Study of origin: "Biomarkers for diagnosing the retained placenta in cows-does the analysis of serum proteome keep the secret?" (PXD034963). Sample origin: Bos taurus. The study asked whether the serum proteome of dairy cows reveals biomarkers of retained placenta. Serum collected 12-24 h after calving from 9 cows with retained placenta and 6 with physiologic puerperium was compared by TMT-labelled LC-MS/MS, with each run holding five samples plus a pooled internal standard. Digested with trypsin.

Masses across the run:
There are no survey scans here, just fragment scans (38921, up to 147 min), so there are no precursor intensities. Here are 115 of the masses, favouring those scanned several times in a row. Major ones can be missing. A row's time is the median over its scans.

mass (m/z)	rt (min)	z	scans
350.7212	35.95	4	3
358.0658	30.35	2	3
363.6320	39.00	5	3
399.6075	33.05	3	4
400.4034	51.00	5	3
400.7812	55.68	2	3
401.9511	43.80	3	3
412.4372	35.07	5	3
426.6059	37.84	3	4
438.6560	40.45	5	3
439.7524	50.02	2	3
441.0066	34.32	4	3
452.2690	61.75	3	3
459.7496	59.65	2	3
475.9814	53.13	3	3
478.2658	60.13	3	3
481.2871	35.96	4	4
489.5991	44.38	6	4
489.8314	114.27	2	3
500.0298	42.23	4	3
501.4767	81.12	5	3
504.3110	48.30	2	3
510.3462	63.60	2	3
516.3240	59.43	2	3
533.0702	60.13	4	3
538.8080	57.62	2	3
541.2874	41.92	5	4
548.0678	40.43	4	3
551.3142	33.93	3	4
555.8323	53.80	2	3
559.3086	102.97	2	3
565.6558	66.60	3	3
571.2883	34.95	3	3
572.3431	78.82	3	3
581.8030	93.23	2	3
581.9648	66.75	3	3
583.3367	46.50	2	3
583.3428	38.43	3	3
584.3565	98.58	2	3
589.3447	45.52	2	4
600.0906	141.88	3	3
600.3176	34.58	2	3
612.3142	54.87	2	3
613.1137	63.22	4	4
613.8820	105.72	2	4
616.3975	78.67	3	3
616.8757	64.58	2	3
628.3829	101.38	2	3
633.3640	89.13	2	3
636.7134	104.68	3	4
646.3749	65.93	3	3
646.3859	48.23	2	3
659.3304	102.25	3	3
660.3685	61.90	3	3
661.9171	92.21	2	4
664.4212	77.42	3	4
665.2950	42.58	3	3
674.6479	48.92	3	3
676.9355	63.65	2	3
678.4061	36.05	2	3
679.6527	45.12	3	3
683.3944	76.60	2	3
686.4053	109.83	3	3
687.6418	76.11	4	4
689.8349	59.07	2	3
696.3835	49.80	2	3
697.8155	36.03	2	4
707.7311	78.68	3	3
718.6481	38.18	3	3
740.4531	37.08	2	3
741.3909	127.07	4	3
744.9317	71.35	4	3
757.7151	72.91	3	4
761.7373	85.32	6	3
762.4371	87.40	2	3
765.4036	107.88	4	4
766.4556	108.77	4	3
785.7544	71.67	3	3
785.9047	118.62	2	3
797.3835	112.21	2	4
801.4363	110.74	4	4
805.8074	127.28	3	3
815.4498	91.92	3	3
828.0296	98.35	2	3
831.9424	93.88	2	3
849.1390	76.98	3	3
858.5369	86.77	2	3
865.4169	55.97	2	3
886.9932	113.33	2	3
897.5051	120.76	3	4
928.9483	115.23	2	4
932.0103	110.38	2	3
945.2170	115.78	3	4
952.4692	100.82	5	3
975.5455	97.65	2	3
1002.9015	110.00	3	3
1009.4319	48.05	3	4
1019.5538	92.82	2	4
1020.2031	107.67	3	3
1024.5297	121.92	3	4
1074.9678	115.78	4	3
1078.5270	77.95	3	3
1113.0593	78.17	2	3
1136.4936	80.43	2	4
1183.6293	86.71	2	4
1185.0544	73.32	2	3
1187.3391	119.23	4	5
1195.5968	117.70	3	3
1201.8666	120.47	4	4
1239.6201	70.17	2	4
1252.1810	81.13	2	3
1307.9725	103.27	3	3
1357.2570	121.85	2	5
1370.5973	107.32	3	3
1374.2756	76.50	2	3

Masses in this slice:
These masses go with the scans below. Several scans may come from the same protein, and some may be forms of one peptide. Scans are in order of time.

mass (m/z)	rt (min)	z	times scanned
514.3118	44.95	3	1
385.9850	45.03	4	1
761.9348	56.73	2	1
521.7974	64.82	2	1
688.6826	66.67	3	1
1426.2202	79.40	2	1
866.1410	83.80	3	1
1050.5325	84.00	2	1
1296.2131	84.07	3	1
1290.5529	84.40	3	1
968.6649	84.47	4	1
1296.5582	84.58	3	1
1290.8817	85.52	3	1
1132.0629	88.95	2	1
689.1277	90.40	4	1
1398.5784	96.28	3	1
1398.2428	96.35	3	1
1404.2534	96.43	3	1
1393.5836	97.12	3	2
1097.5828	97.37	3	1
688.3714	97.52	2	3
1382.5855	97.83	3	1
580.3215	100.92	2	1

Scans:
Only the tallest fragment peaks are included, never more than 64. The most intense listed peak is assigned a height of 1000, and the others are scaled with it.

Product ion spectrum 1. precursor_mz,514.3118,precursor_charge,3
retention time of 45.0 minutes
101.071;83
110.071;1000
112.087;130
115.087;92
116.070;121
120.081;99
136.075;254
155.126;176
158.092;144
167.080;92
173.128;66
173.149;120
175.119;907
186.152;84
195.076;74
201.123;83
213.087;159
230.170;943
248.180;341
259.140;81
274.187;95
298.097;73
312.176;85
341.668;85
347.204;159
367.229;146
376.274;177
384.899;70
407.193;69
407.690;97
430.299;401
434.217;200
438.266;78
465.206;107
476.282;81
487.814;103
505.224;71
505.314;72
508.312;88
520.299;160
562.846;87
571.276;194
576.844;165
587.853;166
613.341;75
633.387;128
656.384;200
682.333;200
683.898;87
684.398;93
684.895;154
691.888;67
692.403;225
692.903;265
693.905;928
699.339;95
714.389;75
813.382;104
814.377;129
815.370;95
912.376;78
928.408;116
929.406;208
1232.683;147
Fragment ions:
ion	m/z
y1	175.119
y5²⁺	430.299
y6²⁺	487.814
y8²⁺	587.853
b1	367.229
b2	438.266
b4	682.333
b4²⁺	341.668
b5²⁺	520.299
b6²⁺	576.844
b7²⁺	633.387
b8²⁺	683.898
y1-NH3	158.092
y2-NH3	259.140
precursor-H2O³⁺	508.312
immonium H	110.071
immonium R-NH3	112.087
cleaved tag	230.170
b8²⁺ iso1	684.398
b8²⁺ iso2	684.895
Top hit: (+229.16)-HAEDK(+229.16)LITR (prob. 99%)
Protein: Alpha-1-acid glycoprotein (ORM1, Q3SZR3)

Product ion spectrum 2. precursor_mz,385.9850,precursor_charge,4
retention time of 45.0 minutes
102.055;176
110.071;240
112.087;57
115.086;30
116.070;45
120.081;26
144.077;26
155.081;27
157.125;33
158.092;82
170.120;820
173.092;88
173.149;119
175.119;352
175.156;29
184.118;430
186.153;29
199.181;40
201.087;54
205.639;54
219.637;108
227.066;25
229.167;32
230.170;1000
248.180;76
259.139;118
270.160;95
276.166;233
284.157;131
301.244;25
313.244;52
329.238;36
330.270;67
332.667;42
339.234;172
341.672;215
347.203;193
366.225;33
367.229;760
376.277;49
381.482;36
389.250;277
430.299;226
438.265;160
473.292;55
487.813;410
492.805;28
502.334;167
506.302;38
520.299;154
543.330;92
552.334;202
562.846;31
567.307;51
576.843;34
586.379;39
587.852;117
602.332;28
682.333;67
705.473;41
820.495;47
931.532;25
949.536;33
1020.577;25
Same neutral mass as scan 1, in a different charge state and at about the same time. Recurring here: scan 1's b4, b4²⁺, b5²⁺, b6²⁺, y1, y5²⁺, y6²⁺ and y8²⁺.
Fragment ions:
ion	m/z
y1	175.119
y2	276.166
y3	389.250
y4	502.334
y5²⁺	430.299
y6²⁺	487.813
y7²⁺	552.334
y8²⁺	587.852
b1	367.229
b1²⁺	184.118
b2	438.265
b2²⁺	219.637
b3	567.307
b3²⁺	284.157
b4	682.333
b4²⁺	341.672
b5²⁺	520.299
b5³⁺	347.203
b6²⁺	576.843
y1-NH3	158.092
y2-NH3	259.139
y7-H2O²⁺	543.330
b4-H2O²⁺	332.667
a1	339.234
precursor-H2O⁴⁺	381.482
int. AE-CO	173.092
int. AE	201.087
int. DK(+229.16)	473.292
int. DK(+229.16)L	586.379
int. EDK(+229.16)	602.332
immonium E	102.055
immonium H	110.071
immonium R-NH3	112.087
cleaved tag	230.170
Top hit: (+229.16)-HAEDK(+229.16)LITR (prob. 99%)
Protein: Alpha-1-acid glycoprotein (ORM1, Q3SZR3)

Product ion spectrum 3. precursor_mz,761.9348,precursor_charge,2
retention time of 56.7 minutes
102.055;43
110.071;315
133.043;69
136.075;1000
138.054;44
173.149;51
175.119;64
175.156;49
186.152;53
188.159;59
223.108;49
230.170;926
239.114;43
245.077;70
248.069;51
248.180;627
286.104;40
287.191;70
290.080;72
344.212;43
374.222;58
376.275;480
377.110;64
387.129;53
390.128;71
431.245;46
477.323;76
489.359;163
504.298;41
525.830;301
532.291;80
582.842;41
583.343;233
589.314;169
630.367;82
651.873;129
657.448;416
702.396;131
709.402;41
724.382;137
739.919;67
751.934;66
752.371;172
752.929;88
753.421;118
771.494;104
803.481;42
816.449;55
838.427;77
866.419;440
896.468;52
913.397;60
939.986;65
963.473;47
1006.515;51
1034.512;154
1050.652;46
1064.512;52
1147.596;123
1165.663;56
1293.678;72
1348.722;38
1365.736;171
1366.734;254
Fragment ions:
ion	m/z
y1	376.275
y2	489.359
y4	657.448
y5	771.494
b1	287.191
b2	344.212
b3	431.245
b4	532.291
b5	589.314
b6	752.371
b7	866.419
b8	963.473
b9	1034.512
b10	1147.596
a4	504.298
a6	724.382
a7	838.427
a9	1006.515
precursor-H2O²⁺	752.929
precursor-NH3²⁺	753.421
immonium Y	136.075
cleaved tag	230.170
Top hit: (+229.16)-GGSTGYNPALK(+229.16) (prob. 99%)
Protein: Ig-like domain-containing protein (LOC104968484, G3N188)

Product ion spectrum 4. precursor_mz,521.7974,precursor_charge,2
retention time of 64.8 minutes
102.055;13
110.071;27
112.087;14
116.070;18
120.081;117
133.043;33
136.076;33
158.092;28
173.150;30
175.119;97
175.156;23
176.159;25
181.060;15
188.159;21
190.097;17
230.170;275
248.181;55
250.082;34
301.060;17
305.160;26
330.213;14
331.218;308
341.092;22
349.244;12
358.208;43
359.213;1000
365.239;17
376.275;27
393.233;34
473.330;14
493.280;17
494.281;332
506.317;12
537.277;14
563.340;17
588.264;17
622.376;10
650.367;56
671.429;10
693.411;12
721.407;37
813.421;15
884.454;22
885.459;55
Fragment ions:
ion	m/z
y1	175.119
y5	537.277
b1	393.233
b2	506.317
b3	563.340
b4	650.367
b5	721.407
y1-NH3	158.092
y2-NH3	305.160
a1	365.239
a4	622.376
a5	693.411
immonium R-NH3	112.087
immonium F	120.081
immonium Y	136.076
cleaved tag	230.170
Top hit: (+229.16)-YIGSAFR (prob. 85%)
Protein: Alpha-1-acid glycoprotein (ORM1, Q3SZR3)

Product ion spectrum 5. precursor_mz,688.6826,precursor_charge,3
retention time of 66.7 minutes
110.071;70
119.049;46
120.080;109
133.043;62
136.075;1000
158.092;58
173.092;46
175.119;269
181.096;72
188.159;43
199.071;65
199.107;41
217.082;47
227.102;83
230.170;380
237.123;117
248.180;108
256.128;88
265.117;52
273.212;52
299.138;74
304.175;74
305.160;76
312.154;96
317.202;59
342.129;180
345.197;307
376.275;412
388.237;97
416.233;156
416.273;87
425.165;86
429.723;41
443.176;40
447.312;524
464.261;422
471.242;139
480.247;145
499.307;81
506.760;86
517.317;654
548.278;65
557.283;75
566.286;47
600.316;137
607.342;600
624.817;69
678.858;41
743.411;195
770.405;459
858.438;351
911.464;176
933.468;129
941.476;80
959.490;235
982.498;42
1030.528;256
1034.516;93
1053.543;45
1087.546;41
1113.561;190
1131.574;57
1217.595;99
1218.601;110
Fragment ions:
ion	m/z
y1	376.275
y2	447.312
y3	607.342
y3²⁺	304.175
y4	770.405
y5	933.468
y6	1034.516
b1	317.202
b2	416.273
b3	517.317
b5	743.411
b6	858.438
b7	959.490
b8	1030.528
b9	1131.574
y7-H2O	1087.546
b3-H2O	499.307
b7-H2O	941.476
b9-H2O	1113.561
int. TA	173.092
int. TP-H2O	181.096
int. DT-H2O	199.071
int. TP	199.107
int. DT	217.082
int. PE	227.102
int. TY-CO	237.123
int. TY	265.117
int. PED	342.129
int. TPED	443.176
immonium C(cam)	133.043
immonium Y	136.075
cleaved tag	230.170
Top hit: (+229.16)-SVTPEDTATYYC(+57.02)AK(+229.16) (prob. 99%)
Protein: Ig-like domain-containing protein (LOC104968484, G3N188)

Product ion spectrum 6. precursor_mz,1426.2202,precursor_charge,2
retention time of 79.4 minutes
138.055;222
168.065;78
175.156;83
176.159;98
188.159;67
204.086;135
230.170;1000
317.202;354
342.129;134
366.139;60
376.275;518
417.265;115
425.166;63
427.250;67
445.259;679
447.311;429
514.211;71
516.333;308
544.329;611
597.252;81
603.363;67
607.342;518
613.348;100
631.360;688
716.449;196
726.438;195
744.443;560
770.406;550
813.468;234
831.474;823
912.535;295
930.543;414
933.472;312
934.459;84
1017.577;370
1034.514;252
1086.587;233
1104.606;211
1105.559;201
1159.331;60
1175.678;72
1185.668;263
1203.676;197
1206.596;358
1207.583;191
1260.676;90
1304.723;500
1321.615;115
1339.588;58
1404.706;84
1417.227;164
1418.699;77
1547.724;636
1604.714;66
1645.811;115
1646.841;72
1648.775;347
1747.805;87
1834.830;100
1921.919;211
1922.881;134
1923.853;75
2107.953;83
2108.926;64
Compared with scan 5, the neutral mass is about 787.40 Da heavier. Recurring here: that scan's b1, y1, y2, y3, y4, y5 and y6. Shifted by that mass: scan 5's b2 to 1203.676 (b10 here), b3 to 1304.723 (b11 here).
Fragment ions:
ion	m/z
y1	376.275
y2	447.311
y3	607.342
y4	770.406
y5	933.472
y6	1034.514
y7	1105.559
y8	1206.596
y9	1321.615
y11	1547.724
y12	1648.775
b1	317.202
b2	445.259
b3	544.329
b4	631.360
b5	744.443
b6	831.474
b7	930.543
b8	1017.577
b9	1104.606
b10	1203.676
b11	1304.723
b2-H2O	427.250
b4-H2O	613.348
b5-H2O	726.438
b6-H2O	813.468
b7-H2O	912.535
b9-H2O	1086.587
b10-H2O	1185.668
a2	417.265
a3	516.333
a4	603.363
a5	716.449
a10	1175.678
precursor-H2O²⁺	1417.227
int. PED	342.129
int. PEDTA	514.211
cleaved tag	230.170
Top hit: (+229.16)-SQVSLSVSSVTPEDTATYYC(+57.02)AK(+229.16) (prob. 99%)
Protein: Ig-like domain-containing protein (LOC104968484, G3N188)

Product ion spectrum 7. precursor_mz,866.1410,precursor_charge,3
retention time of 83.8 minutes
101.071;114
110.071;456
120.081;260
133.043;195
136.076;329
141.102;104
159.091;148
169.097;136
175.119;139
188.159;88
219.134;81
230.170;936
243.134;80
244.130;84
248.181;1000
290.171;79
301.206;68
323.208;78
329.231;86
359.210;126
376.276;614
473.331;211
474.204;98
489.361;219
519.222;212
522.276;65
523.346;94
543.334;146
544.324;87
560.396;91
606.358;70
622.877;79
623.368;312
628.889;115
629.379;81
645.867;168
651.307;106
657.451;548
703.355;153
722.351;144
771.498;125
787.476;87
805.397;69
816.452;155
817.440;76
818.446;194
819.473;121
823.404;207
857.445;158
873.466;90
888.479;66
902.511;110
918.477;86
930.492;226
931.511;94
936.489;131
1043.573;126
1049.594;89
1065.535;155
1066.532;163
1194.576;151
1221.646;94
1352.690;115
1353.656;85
Fragment ions:
ion	m/z
y1	376.276
y2	489.361
y3	560.396
y4	657.451
y4²⁺	329.231
y5	771.498
b1	301.206
b3	543.334
immonium Y	136.076
immonium W	159.091
cleaved tag	230.170
Top hit: (+229.16)-ALEWLGDISSGGSTGYNPALK(+229.16) at M+2 (prob. 90%)
Protein: Ig-like domain-containing protein (LOC104968484, G3N188)

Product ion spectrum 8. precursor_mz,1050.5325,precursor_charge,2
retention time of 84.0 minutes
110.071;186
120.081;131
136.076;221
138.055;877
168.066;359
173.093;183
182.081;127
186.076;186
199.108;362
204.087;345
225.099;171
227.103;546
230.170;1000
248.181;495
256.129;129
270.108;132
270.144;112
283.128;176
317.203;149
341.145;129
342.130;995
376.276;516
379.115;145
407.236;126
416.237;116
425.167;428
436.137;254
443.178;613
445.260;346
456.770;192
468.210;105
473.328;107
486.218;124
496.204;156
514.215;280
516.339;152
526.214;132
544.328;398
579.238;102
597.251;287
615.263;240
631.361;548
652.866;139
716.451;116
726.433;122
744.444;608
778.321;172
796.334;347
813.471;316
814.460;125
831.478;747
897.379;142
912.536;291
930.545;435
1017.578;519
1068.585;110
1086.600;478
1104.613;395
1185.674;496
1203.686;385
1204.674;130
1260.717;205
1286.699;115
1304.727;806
Compared with scan 6, the neutral mass is about 751.38 Da lighter. Shared peaks include scan 6's b4, b5, b6, b7, b8, b9, b10 and b11. Moved by the same mass: that scan's y11 to 796.334 (y7 here), y12 to 897.379 (y8 here).
Fragment ions:
ion	m/z
y1	182.081
y2	283.128
y7	796.334
y8	897.379
b1	317.203
b2	445.260
b3	544.328
b4	631.361
b5	744.444
b6	831.478
b7	930.545
b8	1017.578
b9	1104.613
b10	1203.686
b11	1304.727
y7-H2O	778.321
b5-H2O	726.433
b6-H2O	813.471
b7-H2O	912.536
b9-H2O	1086.600
b10-H2O	1185.674
a3	516.339
a5	716.451
int. TA	173.093
int. TP	199.108
int. PE	227.103
int. PED	342.130
int. TPED	443.178
int. PEDTA	514.215
int. PEDTAT	615.263
immonium Y	136.076
cleaved tag	230.170
Top hit: (+229.16)-SQVSLSVSSVTPEDTATY (prob. 99%)
Protein: Ig-like domain-containing protein (LOC104968484, G3N188)

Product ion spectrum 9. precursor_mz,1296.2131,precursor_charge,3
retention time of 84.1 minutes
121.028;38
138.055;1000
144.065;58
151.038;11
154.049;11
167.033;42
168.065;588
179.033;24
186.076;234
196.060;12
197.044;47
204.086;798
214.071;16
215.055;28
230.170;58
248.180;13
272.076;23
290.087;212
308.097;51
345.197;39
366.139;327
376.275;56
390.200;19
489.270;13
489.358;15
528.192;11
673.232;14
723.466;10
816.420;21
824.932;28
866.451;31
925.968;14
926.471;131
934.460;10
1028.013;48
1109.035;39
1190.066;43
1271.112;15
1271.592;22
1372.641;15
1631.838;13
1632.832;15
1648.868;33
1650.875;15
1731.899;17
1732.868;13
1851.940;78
Fragment ions:
ion	m/z
y1	376.275
y2	489.358
y4	723.466
b1	390.200
b2	489.270
y5-NH3	866.451
ox HexNAc fragment	138.055
ox HexNAc fragment	144.065
ox HexNAc-2H2O	168.065
ox HexNAc-H2O	186.076
ox HexNAc	204.086
ox NeuGc-H2O	290.087
ox NeuGc	308.097
ox HexHexNAc	366.139
ox Hex2HexNAc	528.192
Y0²⁺	824.932
Y1²⁺	926.471
Y2²⁺	1028.013
Y3²⁺	1109.035
Y4²⁺	1190.066
Y5²⁺	1271.112
Y0	1648.868
Y1	1851.940
cleaved tag	230.170
Top hit: (+229.16)-C(+57.02)VYN(+2236.76)C(+57.02)SFIK(+229.16) at M+1 (prob. 90%)
Protein: Alpha-1-acid glycoprotein (ORM1, Q3SZR3)

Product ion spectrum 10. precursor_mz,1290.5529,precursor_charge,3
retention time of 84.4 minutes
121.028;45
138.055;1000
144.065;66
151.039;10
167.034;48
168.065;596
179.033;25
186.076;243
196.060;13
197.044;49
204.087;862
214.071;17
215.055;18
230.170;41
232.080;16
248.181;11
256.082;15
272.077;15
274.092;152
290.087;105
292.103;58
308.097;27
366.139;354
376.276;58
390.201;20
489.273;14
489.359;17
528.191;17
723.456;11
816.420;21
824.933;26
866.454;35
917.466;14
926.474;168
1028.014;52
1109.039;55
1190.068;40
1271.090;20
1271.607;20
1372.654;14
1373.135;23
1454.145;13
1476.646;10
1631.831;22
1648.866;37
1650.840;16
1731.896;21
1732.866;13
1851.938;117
Fragment ions:
ion	m/z
y1	376.276
y2	489.359
y4	723.456
b1	390.201
b2	489.273
y5-NH3	866.454
ox HexNAc fragment	138.055
ox HexNAc fragment	144.065
ox HexNAc-2H2O	168.065
ox HexNAc-H2O	186.076
ox HexNAc	204.087
ox NeuAc-H2O	274.092
ox NeuGc-H2O	290.087
ox NeuAc	292.103
ox NeuGc	308.097
ox HexHexNAc	366.139
ox Hex2HexNAc	528.191
Y0²⁺	824.933
Y1²⁺	926.474
Y2²⁺	1028.014
Y3²⁺	1109.039
Y4²⁺	1190.068
Y5²⁺	1271.090
Y0	1648.866
Y1	1851.938
cleaved tag	230.170
Top hit: (+229.16)-C(+57.02)VYN(+2220.77)C(+57.02)SFIK(+229.16) (prob. 90%)
Protein: Alpha-1-acid glycoprotein (ORM1, Q3SZR3)

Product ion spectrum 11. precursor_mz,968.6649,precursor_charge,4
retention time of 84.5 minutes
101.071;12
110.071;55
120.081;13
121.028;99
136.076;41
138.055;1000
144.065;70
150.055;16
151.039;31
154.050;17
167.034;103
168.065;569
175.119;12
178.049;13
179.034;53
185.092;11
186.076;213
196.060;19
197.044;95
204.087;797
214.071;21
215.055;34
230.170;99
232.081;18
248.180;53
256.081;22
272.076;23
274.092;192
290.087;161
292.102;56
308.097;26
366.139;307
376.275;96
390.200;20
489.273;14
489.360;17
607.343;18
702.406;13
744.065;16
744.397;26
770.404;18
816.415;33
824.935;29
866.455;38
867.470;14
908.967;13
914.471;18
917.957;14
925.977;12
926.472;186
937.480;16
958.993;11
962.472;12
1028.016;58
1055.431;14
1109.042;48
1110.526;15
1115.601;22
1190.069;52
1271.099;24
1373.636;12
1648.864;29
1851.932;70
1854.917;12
Fragment ions:
ion	m/z
y1	376.275
y2	489.360
b1	390.200
b2	489.273
y5-NH3	866.455
ox HexNAc fragment	138.055
ox HexNAc fragment	144.065
ox HexNAc-2H2O	168.065
ox HexNAc-H2O	186.076
ox HexNAc	204.087
ox NeuAc-H2O	274.092
ox NeuGc-H2O	290.087
ox NeuAc	292.102
ox NeuGc	308.097
ox HexHexNAc	366.139
Y0²⁺	824.935
Y1²⁺	926.472
Y2²⁺	1028.016
Y3²⁺	1109.042
Y4²⁺	1190.069
Y5²⁺	1271.099
Y0	1648.864
Y1	1851.932
immonium F	120.081
immonium Y	136.076
cleaved tag	230.170
Top hit: (+229.16)-C(+57.02)VYN(+2220.77)C(+57.02)SFIK(+229.16) at M+2 (prob. 90%)
Protein: Alpha-1-acid glycoprotein (ORM1, Q3SZR3)

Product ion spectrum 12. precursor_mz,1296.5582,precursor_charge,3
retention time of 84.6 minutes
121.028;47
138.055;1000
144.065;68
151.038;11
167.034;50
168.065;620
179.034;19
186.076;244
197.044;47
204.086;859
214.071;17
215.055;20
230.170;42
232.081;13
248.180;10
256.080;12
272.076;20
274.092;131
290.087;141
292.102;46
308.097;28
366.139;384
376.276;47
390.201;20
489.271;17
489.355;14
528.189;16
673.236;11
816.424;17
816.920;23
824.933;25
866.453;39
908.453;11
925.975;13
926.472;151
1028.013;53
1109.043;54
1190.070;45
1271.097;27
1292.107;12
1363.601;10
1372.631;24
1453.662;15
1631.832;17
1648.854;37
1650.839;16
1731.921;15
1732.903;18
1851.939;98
Fragment ions:
ion	m/z
y1	376.276
y2	489.355
b1	390.201
b2	489.271
y5-NH3	866.453
ox HexNAc fragment	138.055
ox HexNAc fragment	144.065
ox HexNAc-2H2O	168.065
ox HexNAc-H2O	186.076
ox HexNAc	204.086
ox HexHexNAc	366.139
ox Hex2HexNAc	528.189
Y0²⁺	824.933
Y1²⁺	926.472
Y2²⁺	1028.013
Y3²⁺	1109.043
Y4²⁺	1190.070
Y5²⁺	1271.097
Y0	1648.854
Y1	1851.939
cleaved tag	230.170
Top hit: (+229.16)-C(+57.02)VYNC(+57.02)SFIK(+229.16) plus an N-glycan near 2239 Da; its composition is open (prob. 90%)
Protein: Alpha-1-acid glycoprotein (ORM1, Q3SZR3)

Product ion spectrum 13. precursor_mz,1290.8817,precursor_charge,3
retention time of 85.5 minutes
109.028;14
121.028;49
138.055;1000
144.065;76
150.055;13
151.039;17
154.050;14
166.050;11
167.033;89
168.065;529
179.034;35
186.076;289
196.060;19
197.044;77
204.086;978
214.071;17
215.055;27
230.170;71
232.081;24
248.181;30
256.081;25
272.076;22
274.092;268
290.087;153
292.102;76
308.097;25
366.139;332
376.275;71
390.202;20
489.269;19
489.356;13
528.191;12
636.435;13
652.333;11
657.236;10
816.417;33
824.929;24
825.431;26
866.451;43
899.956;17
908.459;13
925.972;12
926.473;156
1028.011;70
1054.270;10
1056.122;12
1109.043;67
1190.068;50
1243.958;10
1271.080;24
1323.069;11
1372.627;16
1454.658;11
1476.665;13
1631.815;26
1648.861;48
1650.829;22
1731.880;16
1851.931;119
Fragment ions:
ion	m/z
y1	376.275
y2	489.356
y3	636.435
b1	390.202
b2	489.269
b3	652.333
ox HexNAc fragment	138.055
ox HexNAc fragment	144.065
ox HexNAc-2H2O	168.065
ox HexNAc-H2O	186.076
ox HexNAc	204.086
ox NeuAc-H2O	274.092
ox NeuGc-H2O	290.087
ox NeuAc	292.102
ox NeuGc	308.097
ox HexHexNAc	366.139
ox Hex2HexNAc	528.191
ox HexHexNAcNeuAc	657.236
Y0²⁺	824.929
Y1²⁺	926.473
Y2²⁺	1028.011
Y3²⁺	1109.043
Y4²⁺	1190.068
Y5²⁺	1271.080
Y0	1648.861
Y1	1851.931
cleaved tag	230.170
Y0²⁺ iso1	825.431
Top hit: (+229.16)-C(+57.02)VYN(+2220.77)C(+57.02)SFIK(+229.16) at M+1 (prob. 90%)
Protein: Alpha-1-acid glycoprotein (ORM1, Q3SZR3)

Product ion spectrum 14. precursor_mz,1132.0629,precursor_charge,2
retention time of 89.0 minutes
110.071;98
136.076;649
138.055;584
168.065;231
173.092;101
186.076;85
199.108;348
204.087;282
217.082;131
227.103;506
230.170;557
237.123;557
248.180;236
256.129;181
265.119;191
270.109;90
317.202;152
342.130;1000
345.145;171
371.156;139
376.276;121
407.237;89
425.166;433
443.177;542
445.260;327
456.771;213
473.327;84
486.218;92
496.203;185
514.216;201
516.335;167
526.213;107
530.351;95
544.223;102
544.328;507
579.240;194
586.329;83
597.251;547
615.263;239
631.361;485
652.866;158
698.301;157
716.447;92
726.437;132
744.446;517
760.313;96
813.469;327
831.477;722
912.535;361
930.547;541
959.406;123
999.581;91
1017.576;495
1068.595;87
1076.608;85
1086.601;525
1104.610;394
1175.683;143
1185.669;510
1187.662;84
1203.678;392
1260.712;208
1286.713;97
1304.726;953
Relative to scan 8, this peptide measures about 163.06 Da heavier. Recurring here: scan 8's b4, b5, b6, b7, b8, b9, b10 and b11. Moved by the same mass: scan 8's y1 to 345.145 (y2 here), y7 to 959.406 (y8 here).
Fragment ions:
ion	m/z
y2	345.145
y8	959.406
b1	317.202
b2	445.260
b3	544.328
b4	631.361
b5	744.446
b6	831.477
b7	930.547
b8	1017.576
b9	1104.610
b10	1203.678
b11	1304.726
b5-H2O	726.437
b6-H2O	813.469
b7-H2O	912.535
b9-H2O	1086.601
b10-H2O	1185.669
b11-H2O	1286.713
a3	516.335
a5	716.447
a9	1076.608
a10	1175.683
int. TA	173.092
int. TP	199.108
int. DT	217.082
int. PE	227.103
int. TY-CO	237.123
int. TY	265.119
int. PED	342.130
int. TPED	443.177
int. PEDTA	514.216
int. PEDTAT	615.263
immonium Y	136.076
cleaved tag	230.170
Top hit: (+229.16)-SQVSLSVSSVTPEDTATYY (prob. 99%)
Protein: Ig-like domain-containing protein (LOC104968484, G3N188)

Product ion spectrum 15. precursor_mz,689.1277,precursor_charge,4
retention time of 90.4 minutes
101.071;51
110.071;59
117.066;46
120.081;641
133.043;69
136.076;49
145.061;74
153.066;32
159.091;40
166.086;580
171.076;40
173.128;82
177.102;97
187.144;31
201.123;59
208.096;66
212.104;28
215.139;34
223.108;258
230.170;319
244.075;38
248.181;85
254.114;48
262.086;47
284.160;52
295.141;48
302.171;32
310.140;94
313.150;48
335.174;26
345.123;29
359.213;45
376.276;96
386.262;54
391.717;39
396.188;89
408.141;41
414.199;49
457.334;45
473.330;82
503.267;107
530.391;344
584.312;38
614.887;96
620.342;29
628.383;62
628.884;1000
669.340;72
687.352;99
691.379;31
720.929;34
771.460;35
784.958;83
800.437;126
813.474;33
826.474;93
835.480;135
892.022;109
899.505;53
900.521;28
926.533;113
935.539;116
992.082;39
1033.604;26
Fragment ions:
ion	m/z
y1	166.086
y2	223.108
y3	310.140
b1	359.213
b3	503.267
b5	687.352
b6	800.437
b7	899.505
b8²⁺	628.884
b10²⁺	720.929
b11²⁺	784.958
b12²⁺	835.480
b13²⁺	892.022
b14²⁺	935.539
b15²⁺	992.082
b5-H2O	669.340
b12-H2O²⁺	826.474
b14-H2O²⁺	926.533
b16-H2O²⁺	1033.604
int. SG-CO	117.066
int. SG	145.061
int. SL-CO	173.128
int. TL-CO	187.144
int. SL	201.123
int. TL	215.139
int. TC(+57.02)-H2O	244.075
int. TC(+57.02)	262.086
int. TLS-H2O	284.160
int. PSQ-H2O	295.141
int. TLS	302.171
int. PSQ	313.150
int. PSQT	414.199
int. VK(+229.16)	457.334
immonium Q	101.071
immonium F	120.081
immonium C(cam)	133.043
cleaved tag	230.170
Top hit: (+229.16)-ESGPSLVK(+229.16)PSQTLSLTC(+57.02)TVSGF (prob. 99%)
Protein: Ig-like domain-containing protein (LOC104968484, G3N188)

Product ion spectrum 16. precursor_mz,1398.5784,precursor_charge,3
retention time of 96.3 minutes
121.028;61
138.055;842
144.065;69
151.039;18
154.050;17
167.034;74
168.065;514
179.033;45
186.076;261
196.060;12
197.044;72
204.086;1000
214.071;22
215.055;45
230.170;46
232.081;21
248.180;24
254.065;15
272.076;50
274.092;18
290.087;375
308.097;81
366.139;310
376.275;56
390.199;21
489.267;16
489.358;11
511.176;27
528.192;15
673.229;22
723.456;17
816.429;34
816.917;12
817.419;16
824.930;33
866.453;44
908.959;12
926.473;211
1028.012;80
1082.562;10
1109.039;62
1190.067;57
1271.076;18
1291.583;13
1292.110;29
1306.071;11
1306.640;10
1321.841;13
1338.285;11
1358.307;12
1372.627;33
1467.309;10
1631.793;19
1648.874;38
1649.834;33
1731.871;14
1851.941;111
Fragment ions:
ion	m/z
y1	376.275
y2	489.358
y4	723.456
b1	390.199
b2	489.267
y5-NH3	866.453
ox HexNAc fragment	138.055
ox HexNAc fragment	144.065
ox HexNAc-2H2O	168.065
ox HexNAc-H2O	186.076
ox HexNAc	204.086
ox NeuGc-H2O	290.087
ox NeuGc	308.097
ox HexHexNAc	366.139
ox Hex2HexNAc	528.192
Y0²⁺	824.930
Y1²⁺	926.473
Y2²⁺	1028.012
Y3²⁺	1109.039
Y4²⁺	1190.067
Y5²⁺	1271.076
Y1	1851.941
cleaved tag	230.170
Top hit: (+229.16)-C(+57.02)VYN(+2543.85)C(+57.02)SFIK(+229.16) at M+1 (prob. 90%)
Protein: Alpha-1-acid glycoprotein (ORM1, Q3SZR3)

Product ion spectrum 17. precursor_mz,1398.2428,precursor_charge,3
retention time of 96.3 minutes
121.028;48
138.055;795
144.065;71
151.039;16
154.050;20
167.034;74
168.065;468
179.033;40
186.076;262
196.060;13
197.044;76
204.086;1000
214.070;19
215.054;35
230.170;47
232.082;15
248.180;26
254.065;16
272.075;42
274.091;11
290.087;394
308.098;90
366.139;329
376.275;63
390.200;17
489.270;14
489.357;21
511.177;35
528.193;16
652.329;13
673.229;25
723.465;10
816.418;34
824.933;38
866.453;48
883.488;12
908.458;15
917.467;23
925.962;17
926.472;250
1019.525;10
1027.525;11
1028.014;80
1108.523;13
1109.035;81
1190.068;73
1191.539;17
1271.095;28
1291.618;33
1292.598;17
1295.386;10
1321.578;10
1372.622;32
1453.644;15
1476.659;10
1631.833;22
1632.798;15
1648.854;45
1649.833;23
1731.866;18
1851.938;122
Fragment ions:
ion	m/z
y1	376.275
y2	489.357
y4	723.465
y5	883.488
b1	390.200
b2	489.270
b3	652.329
y5-NH3	866.453
ox HexNAc fragment	138.055
ox HexNAc fragment	144.065
ox HexNAc-2H2O	168.065
ox HexNAc-H2O	186.076
ox HexNAc	204.086
ox NeuGc-H2O	290.087
ox NeuGc	308.098
ox HexHexNAc	366.139
ox Hex2HexNAc	528.193
Y0²⁺	824.933
Y1²⁺	926.472
Y2²⁺	1028.014
Y3²⁺	1109.035
Y4²⁺	1190.068
Y5²⁺	1271.095
Y0	1648.854
Y1	1851.938
cleaved tag	230.170
Top hit: (+229.16)-C(+57.02)VYN(+2543.85)C(+57.02)SFIK(+229.16) (prob. 90%)
Protein: Alpha-1-acid glycoprotein (ORM1, Q3SZR3)

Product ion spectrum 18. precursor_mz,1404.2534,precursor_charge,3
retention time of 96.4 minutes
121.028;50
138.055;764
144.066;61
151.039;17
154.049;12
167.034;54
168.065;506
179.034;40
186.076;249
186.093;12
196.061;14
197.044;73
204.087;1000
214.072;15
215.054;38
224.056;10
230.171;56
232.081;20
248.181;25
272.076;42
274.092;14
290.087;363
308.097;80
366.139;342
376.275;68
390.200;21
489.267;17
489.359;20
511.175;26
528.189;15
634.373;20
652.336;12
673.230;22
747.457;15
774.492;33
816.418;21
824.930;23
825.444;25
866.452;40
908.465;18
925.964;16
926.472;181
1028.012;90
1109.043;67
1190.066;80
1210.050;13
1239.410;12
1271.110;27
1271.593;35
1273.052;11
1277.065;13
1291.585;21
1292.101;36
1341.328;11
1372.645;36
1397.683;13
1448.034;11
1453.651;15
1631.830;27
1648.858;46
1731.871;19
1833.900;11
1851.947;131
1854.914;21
Fragment ions:
ion	m/z
y1	376.275
y2	489.359
b1	390.200
b2	489.267
b3	652.336
ox HexNAc fragment	138.055
ox HexNAc fragment	144.066
ox HexNAc-2H2O	168.065
ox HexNAc-H2O	186.076
ox HexNAc	204.087
ox NeuGc-H2O	290.087
ox NeuGc	308.097
ox HexHexNAc	366.139
ox Hex2HexNAc	528.189
Y0²⁺	824.930
Y1²⁺	926.472
Y2²⁺	1028.012
Y3²⁺	1109.043
Y4²⁺	1190.066
Y0	1648.858
Y1	1851.947
cleaved tag	230.171
Top hit: (+229.16)-C(+57.02)VYN(+2560.87)C(+57.02)SFIK(+229.16) at M+1 (prob. 90%)
Protein: Alpha-1-acid glycoprotein (ORM1, Q3SZR3)

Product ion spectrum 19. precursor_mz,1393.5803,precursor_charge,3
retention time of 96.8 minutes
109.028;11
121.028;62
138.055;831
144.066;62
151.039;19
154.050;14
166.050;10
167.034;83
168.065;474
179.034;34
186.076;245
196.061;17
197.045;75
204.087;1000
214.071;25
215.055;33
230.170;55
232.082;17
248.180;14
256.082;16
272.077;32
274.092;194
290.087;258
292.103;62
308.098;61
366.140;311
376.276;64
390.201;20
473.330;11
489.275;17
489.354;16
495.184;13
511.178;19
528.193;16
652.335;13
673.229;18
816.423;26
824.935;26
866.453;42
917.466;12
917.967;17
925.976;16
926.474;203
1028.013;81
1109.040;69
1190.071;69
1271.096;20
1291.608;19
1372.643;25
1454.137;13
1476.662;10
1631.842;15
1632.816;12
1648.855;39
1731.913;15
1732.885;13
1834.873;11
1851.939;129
Fragment ions:
ion	m/z
y1	376.276
y2	489.354
b1	390.201
b2	489.275
b3	652.335
y5-NH3	866.453
ox HexNAc fragment	138.055
ox HexNAc fragment	144.066
ox HexNAc-2H2O	168.065
ox HexNAc-H2O	186.076
ox HexNAc	204.087
ox NeuAc-H2O	274.092
ox NeuGc-H2O	290.087
ox NeuAc	292.103
ox NeuGc	308.098
ox HexHexNAc	366.140
ox Hex2HexNAc	528.193
Y0²⁺	824.935
Y1²⁺	926.474
Y2²⁺	1028.013
Y3²⁺	1109.040
Y4²⁺	1190.071
Y5²⁺	1271.096
Y0	1648.855
Y1	1851.939
cleaved tag	230.170
Top hit: (+229.16)-C(+57.02)VYN(+2527.86)C(+57.02)SFIK(+229.16) at M+2 (prob. 90%)
Protein: Alpha-1-acid glycoprotein (ORM1, Q3SZR3)

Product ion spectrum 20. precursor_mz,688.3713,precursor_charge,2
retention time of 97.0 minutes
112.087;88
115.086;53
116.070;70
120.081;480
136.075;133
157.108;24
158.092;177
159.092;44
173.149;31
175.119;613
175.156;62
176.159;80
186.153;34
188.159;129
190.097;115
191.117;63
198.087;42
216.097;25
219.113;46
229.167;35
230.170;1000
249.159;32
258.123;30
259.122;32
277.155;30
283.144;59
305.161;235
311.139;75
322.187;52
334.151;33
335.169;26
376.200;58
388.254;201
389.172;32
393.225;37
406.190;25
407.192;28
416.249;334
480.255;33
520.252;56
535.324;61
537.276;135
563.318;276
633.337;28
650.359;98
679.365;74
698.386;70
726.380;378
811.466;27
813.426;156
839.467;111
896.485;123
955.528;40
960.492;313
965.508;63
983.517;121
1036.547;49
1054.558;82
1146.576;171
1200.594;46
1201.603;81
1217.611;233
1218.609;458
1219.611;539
Against scan 4, this peptide measures about 333.15 Da heavier. Recurring here: that scan's y1 and y5. Moved by the same mass: that scan's b1 to 726.380 (b3 here), b2 to 839.467 (b4 here), b3 to 896.485 (b5 here), b4 to 983.517 (b6 here), b5 to 1054.558 (b7 here).
Fragment ions:
ion	m/z
y1	175.119
y2	322.187
y3	393.225
y4	480.255
y5	537.276
y6	650.359
y7	813.426
y8	960.492
b1	416.249
b2	563.318
b3	726.380
b4	839.467
b5	896.485
b6	983.517
b7	1054.558
y1-H2O	157.108
y1-NH3	158.092
y2-NH3	305.161
y3-NH3	376.200
y5-NH3	520.252
y6-NH3	633.337
b6-H2O	965.508
b7-H2O	1036.547
a1	388.254
a2	535.324
a3	698.386
a4	811.466
a6	955.528
precursor-H2O²⁺	679.365
int. AF-CO	191.117
int. GSA-H2O	198.087
int. GSA	216.097
int. AF	219.113
int. YI-CO	249.159
int. YI	277.155
int. FY-CO	283.144
int. FY	311.139
immonium R-NH3	112.087
immonium F	120.081
immonium Y	136.075
immonium W	159.092
cleaved tag	230.170
Top hit: (+229.16)-WFYIGSAFR (prob. 99%)
Protein: Alpha-1-acid glycoprotein (ORM1, Q3SZR3)

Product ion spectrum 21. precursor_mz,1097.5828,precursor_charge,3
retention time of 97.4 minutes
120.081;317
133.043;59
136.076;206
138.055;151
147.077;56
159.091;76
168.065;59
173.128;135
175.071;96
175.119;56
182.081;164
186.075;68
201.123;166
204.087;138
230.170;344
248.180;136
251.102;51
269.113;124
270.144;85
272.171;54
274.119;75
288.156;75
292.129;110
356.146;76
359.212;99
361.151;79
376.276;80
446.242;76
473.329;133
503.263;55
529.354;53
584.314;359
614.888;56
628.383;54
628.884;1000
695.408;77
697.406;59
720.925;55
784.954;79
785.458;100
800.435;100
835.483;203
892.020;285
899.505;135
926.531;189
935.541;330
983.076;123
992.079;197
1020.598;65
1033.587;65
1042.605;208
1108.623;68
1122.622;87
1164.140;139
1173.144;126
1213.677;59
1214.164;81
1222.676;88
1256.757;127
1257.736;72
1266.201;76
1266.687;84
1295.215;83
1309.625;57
Relative to scan 15, the neutral mass is about 537.24 Da heavier. Shared peaks include that scan's b7, b8²⁺, b10²⁺, b11²⁺, b12²⁺, b13²⁺, b14²⁺ and b15²⁺.
Fragment ions:
ion	m/z
y1	182.081
y2	269.113
y3	356.146
b1	359.212
b2	446.242
b3	503.263
b6	800.435
b7	899.505
b8	1256.757
b8²⁺	628.884
b10²⁺	720.925
b11²⁺	784.954
b12²⁺	835.483
b13²⁺	892.020
b14²⁺	935.541
b15²⁺	992.079
b16²⁺	1042.605
b17²⁺	1122.622
b18²⁺	1173.144
b19²⁺	1222.676
b20²⁺	1266.201
y2-H2O	251.102
b14-H2O²⁺	926.531
b15-H2O²⁺	983.076
b16-H2O²⁺	1033.587
b18-H2O²⁺	1164.140
b19-H2O²⁺	1213.677
b19-NH3²⁺	1214.164
int. SS-CO	147.077
int. SL-CO	173.128
int. SS	175.071
int. SL	201.123
int. TVS-H2O	270.144
int. SGF-H2O	274.119
int. TVS	288.156
int. SGF	292.129
int. C(+57.02)TV	361.151
immonium F	120.081
immonium C(cam)	133.043
immonium Y	136.076
cleaved tag	230.170
b11²⁺ iso1	785.458
Top hit: (+229.16)-ESGPSLVK(+229.16)PSQTLSLTC(+57.02)TVSGFSLSSY (prob. 99%)
Protein: Ig-like domain-containing protein (LOC104968484, G3N188)

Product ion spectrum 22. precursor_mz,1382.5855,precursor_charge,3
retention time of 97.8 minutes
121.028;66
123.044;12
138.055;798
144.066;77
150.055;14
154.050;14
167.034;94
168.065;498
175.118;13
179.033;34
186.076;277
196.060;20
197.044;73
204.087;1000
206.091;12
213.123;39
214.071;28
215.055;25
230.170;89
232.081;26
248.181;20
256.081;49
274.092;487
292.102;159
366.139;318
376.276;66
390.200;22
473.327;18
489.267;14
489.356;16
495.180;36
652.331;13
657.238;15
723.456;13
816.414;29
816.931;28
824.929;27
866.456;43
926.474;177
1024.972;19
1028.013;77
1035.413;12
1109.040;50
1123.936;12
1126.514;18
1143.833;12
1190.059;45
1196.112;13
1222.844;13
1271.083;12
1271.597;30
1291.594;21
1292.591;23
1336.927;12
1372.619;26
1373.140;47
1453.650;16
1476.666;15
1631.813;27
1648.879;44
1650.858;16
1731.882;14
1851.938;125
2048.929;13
Fragment ions:
ion	m/z
y1	376.276
y2	489.356
y4	723.456
b1	390.200
b2	489.267
b3	652.331
y5-NH3	866.456
ox HexNAc fragment	138.055
ox HexNAc fragment	144.066
ox HexNAc-2H2O	168.065
ox HexNAc-H2O	186.076
ox HexNAc	204.087
ox NeuAc-H2O	274.092
ox NeuAc	292.102
ox HexHexNAc	366.139
ox HexHexNAcNeuAc	657.238
Y0²⁺	824.929
Y1²⁺	926.474
Y2²⁺	1028.013
Y3²⁺	1109.040
Y4²⁺	1190.059
Y5²⁺	1271.083
Y1	1851.938
cleaved tag	230.170
Top hit: (+229.16)-C(+57.02)VYN(+2495.87)C(+57.02)SFIK(+229.16) at M+1 (prob. 90%)
Protein: Alpha-1-acid glycoprotein (ORM1, Q3SZR3)

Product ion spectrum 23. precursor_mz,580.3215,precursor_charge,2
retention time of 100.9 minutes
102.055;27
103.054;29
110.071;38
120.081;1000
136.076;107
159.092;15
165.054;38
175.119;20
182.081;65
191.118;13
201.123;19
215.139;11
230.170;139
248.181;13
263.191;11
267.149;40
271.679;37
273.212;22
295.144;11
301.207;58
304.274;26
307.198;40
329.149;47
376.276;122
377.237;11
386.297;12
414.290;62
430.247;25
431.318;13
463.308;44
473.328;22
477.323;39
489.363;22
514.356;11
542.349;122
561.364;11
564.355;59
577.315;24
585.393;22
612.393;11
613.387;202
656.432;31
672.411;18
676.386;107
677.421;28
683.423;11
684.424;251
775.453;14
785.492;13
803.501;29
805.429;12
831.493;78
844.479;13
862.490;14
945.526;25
Fragment ions:
ion	m/z
y1	182.081
y2	329.149
b1	301.207
b2	414.290
b3	542.349
b4	613.387
b5	684.424
b6	831.493
a1	273.212
a2	386.297
a3	514.356
a4	585.393
a5	656.432
a6	803.501
int. FF-CO	267.149
int. FF	295.144
immonium F	120.081
immonium Y	136.076
cleaved tag	230.170
Top hit: (+229.16)-AIQAAFFY (prob. 99%)
Protein: Alpha-1-acid glycoprotein (ORM1, Q3SZR3)

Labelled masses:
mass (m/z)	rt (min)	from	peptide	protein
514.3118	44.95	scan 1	(+229.16)-HAEDK(+229.16)LITR	ORM1
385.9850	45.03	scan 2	(+229.16)-HAEDK(+229.16)LITR	ORM1
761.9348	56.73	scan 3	(+229.16)-GGSTGYNPALK(+229.16)	Ig-like domain-containing protein (G3N188)
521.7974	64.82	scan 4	(+229.16)-YIGSAFR	ORM1
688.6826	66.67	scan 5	(+229.16)-SVTPEDTATYYC(+57.02)AK(+229.16)	Ig-like domain-containing protein (G3N188)
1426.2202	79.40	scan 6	(+229.16)-SQVSLSVSSVTPEDTATYYC(+57.02)AK(+229.16)	Ig-like domain-containing protein (G3N188)
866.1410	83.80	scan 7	(+229.16)-ALEWLGDISSGGSTGYNPALK(+229.16) at M+2	Ig-like domain-containing protein (G3N188)
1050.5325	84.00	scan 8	(+229.16)-SQVSLSVSSVTPEDTATY	Ig-like domain-containing protein (G3N188)
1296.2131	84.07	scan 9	(+229.16)-C(+57.02)VYN(+2236.76)C(+57.02)SFIK(+229.16) at M+1	ORM1
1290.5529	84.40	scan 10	(+229.16)-C(+57.02)VYN(+2220.77)C(+57.02)SFIK(+229.16)	ORM1
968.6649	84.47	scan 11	(+229.16)-C(+57.02)VYN(+2220.77)C(+57.02)SFIK(+229.16) at M+2	ORM1
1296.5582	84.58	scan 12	(+229.16)-C(+57.02)VYNC(+57.02)SFIK(+229.16) with an N-glycan of about 2239 Da, composition not settled	ORM1
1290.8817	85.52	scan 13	(+229.16)-C(+57.02)VYN(+2220.77)C(+57.02)SFIK(+229.16) at M+1	ORM1
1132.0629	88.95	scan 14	(+229.16)-SQVSLSVSSVTPEDTATYY	Ig-like domain-containing protein (G3N188)
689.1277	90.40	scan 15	(+229.16)-ESGPSLVK(+229.16)PSQTLSLTC(+57.02)TVSGF	Ig-like domain-containing protein (G3N188)
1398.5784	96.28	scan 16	(+229.16)-C(+57.02)VYN(+2543.85)C(+57.02)SFIK(+229.16) at M+1	ORM1
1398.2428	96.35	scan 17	(+229.16)-C(+57.02)VYN(+2543.85)C(+57.02)SFIK(+229.16)	ORM1
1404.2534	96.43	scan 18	(+229.16)-C(+57.02)VYN(+2560.87)C(+57.02)SFIK(+229.16) at M+1	ORM1
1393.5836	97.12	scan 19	(+229.16)-C(+57.02)VYN(+2527.86)C(+57.02)SFIK(+229.16) at M+2	ORM1
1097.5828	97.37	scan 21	(+229.16)-ESGPSLVK(+229.16)PSQTLSLTC(+57.02)TVSGFSLSSY	Ig-like domain-containing protein (G3N188)
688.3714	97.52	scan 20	(+229.16)-WFYIGSAFR	ORM1
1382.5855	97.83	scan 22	(+229.16)-C(+57.02)VYN(+2495.87)C(+57.02)SFIK(+229.16) at M+1	ORM1
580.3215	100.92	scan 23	(+229.16)-AIQAAFFY	ORM1

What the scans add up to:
- Scans 1, 2, 4, 9, 10, 11, 12, 13, 16, 17, 18, 19, 20, 22 and 23: 5 peptides of Alpha-1-acid glycoprotein (ORM1, Q3SZR3). These scans cover residues 44-52, 62-69, 74-82 and 91-99 of its 202 residues.
- Scans 3, 5, 6, 7, 8, 14, 15 and 21: 8 peptides of Ig-like domain-containing protein (LOC104968484, G3N188). These scans cover residues 25-51, 63-83 and 95-116 of its 216 residues.